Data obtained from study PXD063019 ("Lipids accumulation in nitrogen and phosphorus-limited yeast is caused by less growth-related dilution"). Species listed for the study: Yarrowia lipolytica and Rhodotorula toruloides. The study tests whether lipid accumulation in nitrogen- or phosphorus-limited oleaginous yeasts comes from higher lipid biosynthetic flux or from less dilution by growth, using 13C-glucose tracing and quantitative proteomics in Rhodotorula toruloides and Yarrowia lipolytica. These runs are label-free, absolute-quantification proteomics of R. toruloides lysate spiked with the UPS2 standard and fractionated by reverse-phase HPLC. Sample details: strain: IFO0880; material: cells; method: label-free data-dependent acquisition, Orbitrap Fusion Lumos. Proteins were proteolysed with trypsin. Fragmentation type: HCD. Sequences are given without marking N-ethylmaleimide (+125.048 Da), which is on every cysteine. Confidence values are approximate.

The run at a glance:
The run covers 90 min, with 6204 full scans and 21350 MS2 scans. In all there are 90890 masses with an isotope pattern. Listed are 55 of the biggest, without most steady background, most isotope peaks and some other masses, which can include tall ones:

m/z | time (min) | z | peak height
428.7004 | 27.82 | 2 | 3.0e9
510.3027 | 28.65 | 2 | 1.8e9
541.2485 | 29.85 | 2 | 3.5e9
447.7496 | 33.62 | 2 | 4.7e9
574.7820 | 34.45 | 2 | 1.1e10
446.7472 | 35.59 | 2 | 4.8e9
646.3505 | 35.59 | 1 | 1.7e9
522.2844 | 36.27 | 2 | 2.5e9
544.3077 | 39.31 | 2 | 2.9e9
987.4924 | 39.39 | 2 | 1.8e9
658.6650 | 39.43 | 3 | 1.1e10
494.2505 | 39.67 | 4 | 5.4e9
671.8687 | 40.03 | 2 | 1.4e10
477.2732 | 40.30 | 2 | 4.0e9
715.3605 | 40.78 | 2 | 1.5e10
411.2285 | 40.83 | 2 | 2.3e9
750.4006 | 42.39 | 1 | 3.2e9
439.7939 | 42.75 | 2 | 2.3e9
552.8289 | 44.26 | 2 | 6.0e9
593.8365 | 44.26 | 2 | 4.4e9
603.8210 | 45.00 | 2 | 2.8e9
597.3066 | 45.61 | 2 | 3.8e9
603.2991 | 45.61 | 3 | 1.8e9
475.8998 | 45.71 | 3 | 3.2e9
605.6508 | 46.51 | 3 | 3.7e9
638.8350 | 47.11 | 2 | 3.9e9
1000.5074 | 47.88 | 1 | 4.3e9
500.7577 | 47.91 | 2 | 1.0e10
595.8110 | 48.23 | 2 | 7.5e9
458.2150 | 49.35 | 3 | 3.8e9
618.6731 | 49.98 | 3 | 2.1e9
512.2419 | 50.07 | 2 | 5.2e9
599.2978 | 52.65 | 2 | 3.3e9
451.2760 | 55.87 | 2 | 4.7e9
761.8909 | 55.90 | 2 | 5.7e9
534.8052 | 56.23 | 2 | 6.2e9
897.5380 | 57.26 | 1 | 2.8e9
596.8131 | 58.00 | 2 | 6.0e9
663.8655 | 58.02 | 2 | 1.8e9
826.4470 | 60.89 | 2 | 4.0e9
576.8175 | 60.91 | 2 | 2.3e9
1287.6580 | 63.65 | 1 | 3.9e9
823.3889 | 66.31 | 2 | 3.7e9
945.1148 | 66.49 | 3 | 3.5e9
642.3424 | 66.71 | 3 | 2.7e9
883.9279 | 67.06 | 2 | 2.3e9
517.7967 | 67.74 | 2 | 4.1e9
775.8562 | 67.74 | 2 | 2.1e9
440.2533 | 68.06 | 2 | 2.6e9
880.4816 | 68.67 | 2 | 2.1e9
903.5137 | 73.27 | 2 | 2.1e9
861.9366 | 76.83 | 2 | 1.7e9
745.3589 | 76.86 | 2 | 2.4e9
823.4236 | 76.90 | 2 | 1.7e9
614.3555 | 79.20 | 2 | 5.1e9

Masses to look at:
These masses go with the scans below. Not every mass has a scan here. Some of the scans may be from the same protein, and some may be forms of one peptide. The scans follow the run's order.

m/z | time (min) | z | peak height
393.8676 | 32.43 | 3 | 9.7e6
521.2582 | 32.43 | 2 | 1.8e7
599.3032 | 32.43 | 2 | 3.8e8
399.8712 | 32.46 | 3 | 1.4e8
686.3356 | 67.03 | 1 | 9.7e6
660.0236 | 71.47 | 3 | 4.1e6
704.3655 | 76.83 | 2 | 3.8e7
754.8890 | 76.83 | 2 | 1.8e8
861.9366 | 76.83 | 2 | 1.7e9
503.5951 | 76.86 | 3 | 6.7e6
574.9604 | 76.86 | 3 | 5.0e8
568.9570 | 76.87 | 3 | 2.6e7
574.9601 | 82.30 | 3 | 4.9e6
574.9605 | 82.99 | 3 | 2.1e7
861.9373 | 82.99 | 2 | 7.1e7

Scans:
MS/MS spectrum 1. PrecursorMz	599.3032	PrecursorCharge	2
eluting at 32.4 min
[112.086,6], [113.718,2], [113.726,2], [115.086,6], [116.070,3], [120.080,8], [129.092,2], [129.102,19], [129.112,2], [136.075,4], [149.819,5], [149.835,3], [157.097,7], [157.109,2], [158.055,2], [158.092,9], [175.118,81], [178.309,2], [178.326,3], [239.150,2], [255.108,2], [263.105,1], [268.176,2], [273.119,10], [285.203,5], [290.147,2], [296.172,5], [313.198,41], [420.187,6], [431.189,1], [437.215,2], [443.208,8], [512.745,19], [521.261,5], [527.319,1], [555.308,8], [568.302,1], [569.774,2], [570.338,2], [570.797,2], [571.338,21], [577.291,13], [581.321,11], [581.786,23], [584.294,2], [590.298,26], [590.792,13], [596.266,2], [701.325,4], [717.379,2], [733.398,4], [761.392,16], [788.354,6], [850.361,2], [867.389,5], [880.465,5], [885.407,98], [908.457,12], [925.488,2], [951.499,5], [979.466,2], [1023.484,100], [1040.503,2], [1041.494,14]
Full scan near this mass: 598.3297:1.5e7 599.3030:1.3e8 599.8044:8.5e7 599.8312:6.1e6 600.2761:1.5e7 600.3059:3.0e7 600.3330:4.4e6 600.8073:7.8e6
Leading candidate: GVRPSTYFDR, 0.99
Fragment matches: 1023.484: b_9; 885.407: y_7; 175.118: y_1; 313.198: b_3; 590.298: prec-H2O²⁺; 512.745: y_8-NH3²⁺; 129.102: a_2; 761.392: b_7; 1041.494: y_8; 590.792: prec-NH3²⁺; 908.457: b_8; 273.119: y_2-NH3; 158.092: y_1-NH3; 120.080: imm F; 443.208: y_7²⁺; 157.097: b_2; 112.086: imm R-NH3; 788.354: y_6; 420.187: y_3-NH3; 880.465: a_8; 296.172: b_3-NH3; 285.203: a_3; 521.261: y_8²⁺; 867.389: y_7-H2O; 701.325: y_5; 136.075: imm Y; 733.398: a_7; 437.215: y_3; 157.109: y_1-H2O; 290.147: y_2; 129.112: imm R; 596.266: int PSTYF; 570.797: y_9²⁺

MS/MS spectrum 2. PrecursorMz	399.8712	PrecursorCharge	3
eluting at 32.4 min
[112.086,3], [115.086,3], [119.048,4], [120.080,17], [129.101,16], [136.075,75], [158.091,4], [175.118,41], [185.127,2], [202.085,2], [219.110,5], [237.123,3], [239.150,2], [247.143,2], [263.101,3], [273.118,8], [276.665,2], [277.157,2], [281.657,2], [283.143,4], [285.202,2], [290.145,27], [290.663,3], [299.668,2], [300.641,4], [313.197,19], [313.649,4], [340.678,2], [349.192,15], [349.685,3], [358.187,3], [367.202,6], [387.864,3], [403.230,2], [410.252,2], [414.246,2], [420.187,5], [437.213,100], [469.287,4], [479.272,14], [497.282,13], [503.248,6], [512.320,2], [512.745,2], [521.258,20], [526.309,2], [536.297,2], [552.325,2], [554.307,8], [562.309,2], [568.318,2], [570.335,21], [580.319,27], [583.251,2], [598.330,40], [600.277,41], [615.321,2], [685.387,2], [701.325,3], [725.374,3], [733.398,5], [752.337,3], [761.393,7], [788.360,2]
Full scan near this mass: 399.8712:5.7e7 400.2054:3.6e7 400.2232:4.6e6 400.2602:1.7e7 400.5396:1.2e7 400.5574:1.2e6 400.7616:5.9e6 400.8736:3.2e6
Same neutral mass as scan 1, in a different charge state and at about the same time. Shared peaks include that scan's b_3, b_7, y_1, y_2, y_3, y_5, y_6 and y_8²⁺.
Leading candidate: GVRPSTYFDR, 0.99
Fragment matches: 437.213: y_3; 136.075: imm Y; 175.118: y_1; 600.277: y_4; 598.330: b_6; 580.319: b_6-H2O; 290.145: y_2; 570.335: a_6; 521.258: y_8²⁺; 313.197: b_3; 120.080: imm F; 129.101: a_2; 479.272: b_5-H2O; 497.282: b_5; 273.118: y_2-NH3; 761.393: b_7; 503.248: b_9-H2O²⁺; 733.398: a_7; 219.110: y_3²⁺; 420.187: y_3-NH3; 469.287: a_5; 158.091: y_1-NH3; 300.641: y_4²⁺; 701.325: y_5; 263.101: int FD; 290.663: b_6-H2O²⁺; 112.086: imm R-NH3; 410.252: b_4; 512.745: y_8-NH3²⁺; 788.360: y_6; 285.202: a_3; 583.251: y_4-NH3; 299.668: b_6²⁺

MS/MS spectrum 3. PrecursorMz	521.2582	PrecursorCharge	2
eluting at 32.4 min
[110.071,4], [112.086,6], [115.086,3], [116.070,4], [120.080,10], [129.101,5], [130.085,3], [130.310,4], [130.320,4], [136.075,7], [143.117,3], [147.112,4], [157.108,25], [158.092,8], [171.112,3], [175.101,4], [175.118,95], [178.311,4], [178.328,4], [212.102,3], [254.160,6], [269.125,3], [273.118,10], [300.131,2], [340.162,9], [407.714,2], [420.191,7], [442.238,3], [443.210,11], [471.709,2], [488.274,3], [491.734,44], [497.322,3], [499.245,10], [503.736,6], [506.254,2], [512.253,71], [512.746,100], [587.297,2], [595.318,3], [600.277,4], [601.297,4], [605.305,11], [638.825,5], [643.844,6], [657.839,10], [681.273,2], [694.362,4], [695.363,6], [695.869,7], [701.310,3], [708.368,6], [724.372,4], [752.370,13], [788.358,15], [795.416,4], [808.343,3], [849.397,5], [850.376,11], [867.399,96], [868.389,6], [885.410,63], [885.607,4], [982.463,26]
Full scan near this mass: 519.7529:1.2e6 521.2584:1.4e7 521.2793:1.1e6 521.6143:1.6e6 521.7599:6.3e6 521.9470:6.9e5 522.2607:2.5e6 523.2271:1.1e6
Relative to scan 2, this peptide measures about 156.09 Da lighter. Shared peaks include that scan's y_1, y_4 and y_6. Moved by the same mass, divided by the ion's charge: scan 2's b_4 to 254.160 (b_2 here), b_6 to 442.238 (b_4 here), b_7 to 605.305 (b_5 here), y_8²⁺ to 443.210 (y_7²⁺ here).
Leading candidate: RPSTYFDR, 0.99
Fragment matches: 512.746: prec-NH3²⁺; 867.399: b_7; 175.118: y_1; 512.253: prec-H2O²⁺; 885.410: y_7; 157.108: y_1-H2O; 788.358: y_6; 752.370: b_6; 605.305: b_5; 850.376: b_7-NH3; 443.210: y_7²⁺; 120.080: imm F; 273.118: y_2-NH3; 158.092: y_1-NH3; 420.191: y_3-NH3; 136.075: imm Y; 112.086: imm R-NH3; 254.160: b_2; 868.389: y_7-NH3; 849.397: b_7-H2O; 724.372: a_6; 600.277: y_4; 442.238: b_4; 587.297: b_5-H2O

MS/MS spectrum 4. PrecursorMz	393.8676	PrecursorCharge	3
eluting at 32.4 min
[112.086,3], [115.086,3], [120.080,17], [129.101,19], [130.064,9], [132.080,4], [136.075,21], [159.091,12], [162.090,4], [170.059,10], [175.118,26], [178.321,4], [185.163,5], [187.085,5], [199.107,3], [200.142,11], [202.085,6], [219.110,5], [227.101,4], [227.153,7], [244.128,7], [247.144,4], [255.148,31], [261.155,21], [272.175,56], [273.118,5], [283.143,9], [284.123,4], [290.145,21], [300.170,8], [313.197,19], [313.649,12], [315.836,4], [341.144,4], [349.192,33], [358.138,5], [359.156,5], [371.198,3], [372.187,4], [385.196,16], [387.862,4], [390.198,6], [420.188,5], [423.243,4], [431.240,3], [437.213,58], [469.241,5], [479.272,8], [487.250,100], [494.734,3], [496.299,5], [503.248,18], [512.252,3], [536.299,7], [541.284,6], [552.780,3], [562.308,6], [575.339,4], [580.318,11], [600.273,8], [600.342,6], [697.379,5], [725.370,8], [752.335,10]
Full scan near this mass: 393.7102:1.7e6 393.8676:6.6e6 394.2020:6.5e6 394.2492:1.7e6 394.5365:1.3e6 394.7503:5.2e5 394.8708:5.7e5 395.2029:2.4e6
Leading candidate: GVRPS(-h2o)TYFDR, 0.45; or GVRPST(-h2o)YFDR, 0.45
The doubt is over which residue is modified.
Fragment matches, assuming the first: 437.213: y_3; 175.118: y_1; 290.145: y_2; 136.075: imm Y; 129.101: a_2; 313.197: b_3; 120.080: imm F; 580.318: b_6; 752.335: y_6-H2O; 479.272: b_5; 725.370: b_7-H2O; 600.273: y_4; 562.308: b_6-H2O; 420.188: y_3-NH3; 219.110: y_3²⁺; 273.118: y_2-NH3; 387.862: prec-H2O³⁺; 112.086: imm R-NH3; 552.780: y_9-H2O²⁺; 512.252: y_8²⁺

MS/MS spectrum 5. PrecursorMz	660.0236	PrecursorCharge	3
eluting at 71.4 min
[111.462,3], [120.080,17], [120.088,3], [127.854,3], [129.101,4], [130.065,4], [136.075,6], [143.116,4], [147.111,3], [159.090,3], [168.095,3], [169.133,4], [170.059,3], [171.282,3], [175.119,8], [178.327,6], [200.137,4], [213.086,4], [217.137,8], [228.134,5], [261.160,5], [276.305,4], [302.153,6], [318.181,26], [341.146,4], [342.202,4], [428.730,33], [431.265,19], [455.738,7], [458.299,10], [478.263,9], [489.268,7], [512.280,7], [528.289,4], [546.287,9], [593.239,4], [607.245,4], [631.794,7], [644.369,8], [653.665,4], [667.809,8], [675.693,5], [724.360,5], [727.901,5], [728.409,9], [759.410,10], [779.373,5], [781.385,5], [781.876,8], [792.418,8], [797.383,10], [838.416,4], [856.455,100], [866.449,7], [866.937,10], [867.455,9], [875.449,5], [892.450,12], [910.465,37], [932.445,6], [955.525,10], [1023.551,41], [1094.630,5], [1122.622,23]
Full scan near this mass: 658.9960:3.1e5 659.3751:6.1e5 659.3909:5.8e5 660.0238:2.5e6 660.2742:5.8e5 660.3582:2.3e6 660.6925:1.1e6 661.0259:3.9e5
Leading candidate: EEIRPGDIIVPDQIIDR, 0.90
Fragment matches: 856.455: y_7; 1023.551: b_9; 910.465: b_8; 428.730: y_7²⁺; 1122.622: b_10; 892.450: b_8-H2O; 759.410: y_6; 955.525: y_8; 797.383: b_7; 478.263: y_8²⁺; 175.119: y_1; 644.369: y_5; 512.280: b_9²⁺; 455.738: b_8²⁺; 779.373: b_7-H2O; 1094.630: a_10; 342.202: int DII; 341.146: int PDQ; 213.086: int PD

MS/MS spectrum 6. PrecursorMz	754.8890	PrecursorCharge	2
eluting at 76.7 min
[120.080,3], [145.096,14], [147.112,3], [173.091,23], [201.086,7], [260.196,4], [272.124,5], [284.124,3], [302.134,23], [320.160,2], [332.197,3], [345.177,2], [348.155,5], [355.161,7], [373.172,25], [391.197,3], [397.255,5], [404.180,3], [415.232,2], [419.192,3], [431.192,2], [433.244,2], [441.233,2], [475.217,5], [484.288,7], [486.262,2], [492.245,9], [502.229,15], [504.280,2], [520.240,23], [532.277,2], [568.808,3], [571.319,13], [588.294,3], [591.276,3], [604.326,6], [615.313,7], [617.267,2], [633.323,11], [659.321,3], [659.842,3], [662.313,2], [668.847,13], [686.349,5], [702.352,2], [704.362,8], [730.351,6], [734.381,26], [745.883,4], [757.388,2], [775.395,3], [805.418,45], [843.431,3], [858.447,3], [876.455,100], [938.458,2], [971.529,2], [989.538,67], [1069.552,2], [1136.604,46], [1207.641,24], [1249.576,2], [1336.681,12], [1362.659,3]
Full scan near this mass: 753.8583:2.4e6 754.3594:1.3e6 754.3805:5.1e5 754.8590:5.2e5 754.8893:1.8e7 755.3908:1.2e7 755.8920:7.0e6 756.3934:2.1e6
Leading candidate: TAEAFIAAYSSHLK, 0.99
Fragment matches: 876.455: y_8; 989.538: y_9; 1136.604: y_10; 805.418: y_7; 734.381: y_6; 373.172: b_4; 1207.641: y_11; 173.091: b_2; 520.240: b_5; 302.134: b_3; 502.229: b_5-H2O; 145.096: a_2; 571.319: y_5; 668.847: y_12²⁺; 1336.681: y_12; 633.323: b_6; 492.245: a_5; 704.362: b_7; 355.161: b_4-H2O; 615.313: b_6-H2O; 201.086: int AE; 484.288: y_4; 604.326: y_11²⁺; 397.255: y_3; 272.124: int AEA; 348.155: int EAF; 686.349: b_7-H2O; 745.883: prec-H2O²⁺; 260.196: y_2; 659.842: y_12-H2O²⁺; 775.395: b_8; 1362.659: b_13; 147.112: y_1; 568.808: y_10²⁺; 284.124: b_3-H2O; 332.197: int AFI; 419.192: int AEAF; 120.080: imm F; 858.447: y_8-H2O; 486.262: y_9-H2O²⁺; 757.388: b_8-H2O; 938.458: b_9; 971.529: y_9-H2O; 345.177: a_4; 1249.576: b_12

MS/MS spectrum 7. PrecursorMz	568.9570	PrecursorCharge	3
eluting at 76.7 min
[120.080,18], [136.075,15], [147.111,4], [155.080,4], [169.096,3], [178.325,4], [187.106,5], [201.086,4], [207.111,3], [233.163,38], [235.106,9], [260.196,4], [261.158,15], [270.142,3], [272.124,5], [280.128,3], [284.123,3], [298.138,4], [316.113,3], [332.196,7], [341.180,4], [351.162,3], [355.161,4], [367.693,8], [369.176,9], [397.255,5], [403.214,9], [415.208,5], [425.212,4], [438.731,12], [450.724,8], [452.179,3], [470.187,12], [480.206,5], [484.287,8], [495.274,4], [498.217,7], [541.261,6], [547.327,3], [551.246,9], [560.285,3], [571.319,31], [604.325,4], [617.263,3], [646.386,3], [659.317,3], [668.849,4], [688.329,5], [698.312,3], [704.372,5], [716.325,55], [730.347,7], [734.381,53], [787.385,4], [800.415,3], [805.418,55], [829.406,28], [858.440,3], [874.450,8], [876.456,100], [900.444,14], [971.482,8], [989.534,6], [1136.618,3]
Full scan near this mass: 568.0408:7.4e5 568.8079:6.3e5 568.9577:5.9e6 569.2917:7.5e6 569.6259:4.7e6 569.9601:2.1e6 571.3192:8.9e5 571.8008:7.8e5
Leading candidate: DVT(-h2o)AEAFIAAYSSHLK, 0.50; or D(-h2o)VTAEAFIAAYSSHLK, 0.40
The doubt is over which residue is modified.
Fragment matches, assuming the first: 876.456: y_8; 805.418: y_7; 716.325: b_7; 734.381: y_6; 233.163: int FI-CO; 571.319: y_5; 829.406: b_8; 120.080: imm F; 261.158: int FI; 136.075: imm Y; 900.444: b_9; 438.731: y_8²⁺; 235.106: int AY; 403.214: y_7²⁺; 551.246: b_6-H2O; 369.176: b_4; 971.482: b_10; 367.693: y_6²⁺; 484.287: y_4; 332.196: int AFI; 498.217: b_5; 989.534: y_9; 187.106: a_2; 688.329: a_7; 397.255: y_3; 480.206: b_5-H2O; 272.124: int AEA; 704.372: y_13²⁺; 260.196: y_2; 341.180: a_4; 495.274: y_9²⁺; 298.138: b_3; 355.161: int T(-h2o)AEA; 425.212: int SSHL; 147.111: y_1; 604.325: y_11²⁺; 201.086: int AE; 668.849: y_12²⁺; 155.080: int T(-h2o)A; 270.142: a_3; 207.111: int AY-CO; 284.123: int T(-h2o)AE; 280.128: b_3-H2O; 858.440: y_8-H2O; 1136.618: y_10; 698.312: b_7-H2O; 351.162: b_4-H2O

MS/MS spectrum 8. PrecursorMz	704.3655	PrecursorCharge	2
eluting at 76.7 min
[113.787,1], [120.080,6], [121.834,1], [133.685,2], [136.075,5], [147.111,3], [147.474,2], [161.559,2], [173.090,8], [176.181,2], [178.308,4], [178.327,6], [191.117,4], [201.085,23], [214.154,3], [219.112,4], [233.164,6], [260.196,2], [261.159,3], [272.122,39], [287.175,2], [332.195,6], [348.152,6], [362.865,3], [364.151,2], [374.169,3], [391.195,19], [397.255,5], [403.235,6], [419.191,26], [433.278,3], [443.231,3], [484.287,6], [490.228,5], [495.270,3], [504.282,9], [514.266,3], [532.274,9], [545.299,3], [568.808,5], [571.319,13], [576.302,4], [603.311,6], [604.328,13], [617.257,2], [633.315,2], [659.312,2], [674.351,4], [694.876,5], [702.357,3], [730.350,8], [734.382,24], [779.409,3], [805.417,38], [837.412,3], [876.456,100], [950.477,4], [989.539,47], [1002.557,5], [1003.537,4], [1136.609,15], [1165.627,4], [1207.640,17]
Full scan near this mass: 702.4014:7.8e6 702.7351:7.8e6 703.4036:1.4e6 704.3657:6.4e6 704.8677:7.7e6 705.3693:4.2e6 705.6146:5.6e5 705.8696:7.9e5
Relative to scan 6, the neutral mass is about 101.05 Da lighter. The two peak together, so the shorter may have broken off the longer in the ion source. Shared peaks include that scan's y_6, y_7, y_8, y_9, y_10, y_10²⁺, y_11 and y_11²⁺. Shifted by that mass: scan 6's b_3 to 201.085 (b_2 here), b_4 to 272.122 (b_3 here), b_5 to 419.191 (b_4 here), b_6 to 532.274 (b_5 here), b_7 to 603.311 (b_6 here).
Leading candidate: AEAFIAAYSSHLK, 0.99
Fragment matches: 876.456: y_8; 989.539: y_9; 272.122: b_3; 805.417: y_7; 419.191: b_4; 734.382: y_6; 201.085: b_2; 391.195: a_4; 1207.640: y_11; 1136.609: y_10; 604.328: y_11²⁺; 571.319: y_5; 504.282: a_5; 532.274: b_5; 173.090: a_2; 484.287: y_4; 332.195: int AFI; 233.164: int FI-CO; 403.235: int AFIA; 348.152: int EAF; 603.311: b_6; 120.080: imm F; 397.255: y_3; 568.808: y_10²⁺; 136.075: imm Y; 219.112: int AF; 674.351: b_7; 191.117: int AF-CO; 261.159: int FI; 837.412: b_8; 514.266: b_5-H2O; 147.111: y_1; 495.270: y_9²⁺; 260.196: y_2

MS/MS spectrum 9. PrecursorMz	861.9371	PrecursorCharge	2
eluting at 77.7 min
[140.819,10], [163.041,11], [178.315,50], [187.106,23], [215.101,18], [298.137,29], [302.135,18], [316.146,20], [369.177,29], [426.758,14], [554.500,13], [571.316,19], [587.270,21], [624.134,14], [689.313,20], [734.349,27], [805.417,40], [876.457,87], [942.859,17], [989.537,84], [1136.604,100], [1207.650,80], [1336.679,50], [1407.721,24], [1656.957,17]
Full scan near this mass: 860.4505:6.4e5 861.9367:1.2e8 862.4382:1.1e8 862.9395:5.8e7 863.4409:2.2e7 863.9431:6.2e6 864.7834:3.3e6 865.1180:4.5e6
Relative to scan 6, this peptide measures about 214.10 Da heavier. The two peak together, so the shorter may have broken off the longer in the ion source. Recurring here: scan 6's y_5, y_7, y_8, y_9, y_10, y_11 and y_12. Moved by the same mass: scan 6's b_4 to 587.270 (b_6 here).
Leading candidate: DVTAEAFIAAYSSHLK, 0.99
Fragment matches: 1136.604: y_10; 876.457: y_8; 989.537: y_9; 1207.650: y_11; 1336.679: y_12; 805.417: y_7; 369.177: b_4-H2O; 298.137: b_3-H2O; 1407.721: y_13; 187.106: a_2; 587.270: b_6; 316.146: b_3; 571.316: y_5; 302.135: int TAE; 215.101: b_2

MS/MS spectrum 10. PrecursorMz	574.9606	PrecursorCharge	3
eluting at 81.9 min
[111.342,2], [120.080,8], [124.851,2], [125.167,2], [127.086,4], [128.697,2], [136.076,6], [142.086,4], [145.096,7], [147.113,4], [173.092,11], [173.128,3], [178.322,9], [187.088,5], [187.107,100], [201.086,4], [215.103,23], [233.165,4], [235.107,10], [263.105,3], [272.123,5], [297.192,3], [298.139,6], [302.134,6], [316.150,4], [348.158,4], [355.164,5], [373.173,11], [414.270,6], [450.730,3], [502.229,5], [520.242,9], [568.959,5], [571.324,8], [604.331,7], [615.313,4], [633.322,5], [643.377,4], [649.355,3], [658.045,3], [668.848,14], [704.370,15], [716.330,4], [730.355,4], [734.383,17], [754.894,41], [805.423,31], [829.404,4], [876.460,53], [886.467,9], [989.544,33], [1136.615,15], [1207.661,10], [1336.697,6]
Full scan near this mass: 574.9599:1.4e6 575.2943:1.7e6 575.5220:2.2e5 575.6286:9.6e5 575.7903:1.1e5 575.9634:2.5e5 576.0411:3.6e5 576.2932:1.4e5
The same neutral mass as scan 9, at another charge, but 4 min later. The peaks in common include that scan's b_3, y_5, y_7, y_8, y_9, y_10, y_11 and y_12.
Leading candidate: DVTAEAFIAAYSSHLK, 0.99
Fragment matches: 187.107: a_2; 876.460: y_8; 754.894: y_14²⁺; 989.544: y_9; 805.423: y_7; 215.103: b_2; 734.383: y_6; 704.370: y_13²⁺; 1136.615: y_10; 668.848: y_12²⁺; 173.092: int TA; 373.173: int TAEA; 235.107: int AY; 1207.661: y_11; 120.080: imm F; 571.324: y_5; 604.331: y_11²⁺; 145.096: int TA-CO; 136.076: imm Y; 302.134: int TAE; 1336.697: y_12; 298.139: b_3-H2O; 272.123: int AEA; 568.959: prec-H2O³⁺; 201.086: int AE; 716.330: b_7-H2O; 147.113: y_1; 316.150: b_3; 829.404: b_8-H2O; 348.158: int EAF

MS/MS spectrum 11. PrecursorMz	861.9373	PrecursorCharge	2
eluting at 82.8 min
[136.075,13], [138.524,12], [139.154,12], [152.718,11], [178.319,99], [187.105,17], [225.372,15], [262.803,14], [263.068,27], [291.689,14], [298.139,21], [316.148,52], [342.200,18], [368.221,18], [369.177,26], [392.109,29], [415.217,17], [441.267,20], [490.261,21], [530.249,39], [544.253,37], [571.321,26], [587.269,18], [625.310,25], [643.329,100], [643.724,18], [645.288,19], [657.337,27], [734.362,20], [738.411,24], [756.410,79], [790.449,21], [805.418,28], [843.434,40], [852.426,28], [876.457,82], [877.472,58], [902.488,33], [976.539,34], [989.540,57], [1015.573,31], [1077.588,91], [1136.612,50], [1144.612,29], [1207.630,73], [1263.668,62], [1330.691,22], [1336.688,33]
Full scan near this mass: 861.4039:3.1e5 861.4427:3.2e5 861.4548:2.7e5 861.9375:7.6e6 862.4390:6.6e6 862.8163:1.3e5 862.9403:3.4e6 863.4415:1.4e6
The same neutral mass as scan 10, in a different charge state. The peaks in common include that scan's b_3, y_5, y_7, y_8, y_9, y_10 and y_12.
Leading candidate: DVTAEAFIAAYSSHLK, 0.99
Fragment matches: 876.457: y_8; 1207.630: y_11; 989.540: y_9; 316.148: b_3; 1136.612: y_10; 1336.688: y_12; 805.418: y_7; 571.321: y_5; 369.177: b_4-H2O; 298.139: b_3-H2O; 587.269: b_6; 187.105: a_2; 136.075: imm Y

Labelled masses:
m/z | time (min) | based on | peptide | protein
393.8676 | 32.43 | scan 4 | GVRPS(-h2o)TYFDR (site uncertain) | S-methyl-5'-thioadenosine phosphorylase (A0A2T0AH34)
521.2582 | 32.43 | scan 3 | RPSTYFDR | S-methyl-5'-thioadenosine phosphorylase (A0A2T0AH34)
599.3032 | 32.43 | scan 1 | GVRPSTYFDR | S-methyl-5'-thioadenosine phosphorylase (A0A2T0AH34)
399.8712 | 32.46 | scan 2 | GVRPSTYFDR | S-methyl-5'-thioadenosine phosphorylase (A0A2T0AH34)
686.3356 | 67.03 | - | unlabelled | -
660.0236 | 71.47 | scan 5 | EEIRPGDIIVPDQIIDR | S-methyl-5'-thioadenosine phosphorylase (A0A2T0AH34)
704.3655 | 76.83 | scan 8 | AEAFIAAYSSHLK | RHTO0S04e11188g1_1 (A0A061AQF6)
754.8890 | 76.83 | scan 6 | TAEAFIAAYSSHLK | RHTO0S04e11188g1_1 (A0A061AQF6)
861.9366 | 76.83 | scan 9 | DVTAEAFIAAYSSHLK | RHTO0S04e11188g1_1 (A0A061AQF6)
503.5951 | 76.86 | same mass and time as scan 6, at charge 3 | TAEAFIAAYSSHLK | RHTO0S04e11188g1_1 (A0A061AQF6)
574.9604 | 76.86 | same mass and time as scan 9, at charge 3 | DVTAEAFIAAYSSHLK | RHTO0S04e11188g1_1 (A0A061AQF6)
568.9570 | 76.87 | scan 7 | DVT(-h2o)AEAFIAAYSSHLK (site uncertain) | RHTO0S04e11188g1_1 (A0A061AQF6)
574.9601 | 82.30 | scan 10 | DVTAEAFIAAYSSHLK | RHTO0S04e11188g1_1 (A0A061AQF6)
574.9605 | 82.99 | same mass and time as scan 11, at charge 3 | DVTAEAFIAAYSSHLK | RHTO0S04e11188g1_1 (A0A061AQF6)
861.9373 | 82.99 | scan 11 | DVTAEAFIAAYSSHLK | RHTO0S04e11188g1_1 (A0A061AQF6)

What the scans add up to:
- Scans 1, 2, 3, 4 and 5: 3 peptides of S-methyl-5'-thioadenosine phosphorylase (AAT19DRAFT_8372, A0A2T0AH34). These scans cover residues 109-125 and 128-137 of its 354 residues.
- Scans 6, 7, 8, 9, 10 and 11: 3 peptides of RHTO0S04e11188g1_1 (RHTO0S_04e11188g, A0A061AQF6). These scans cover residues 6-21 of its 151 residues.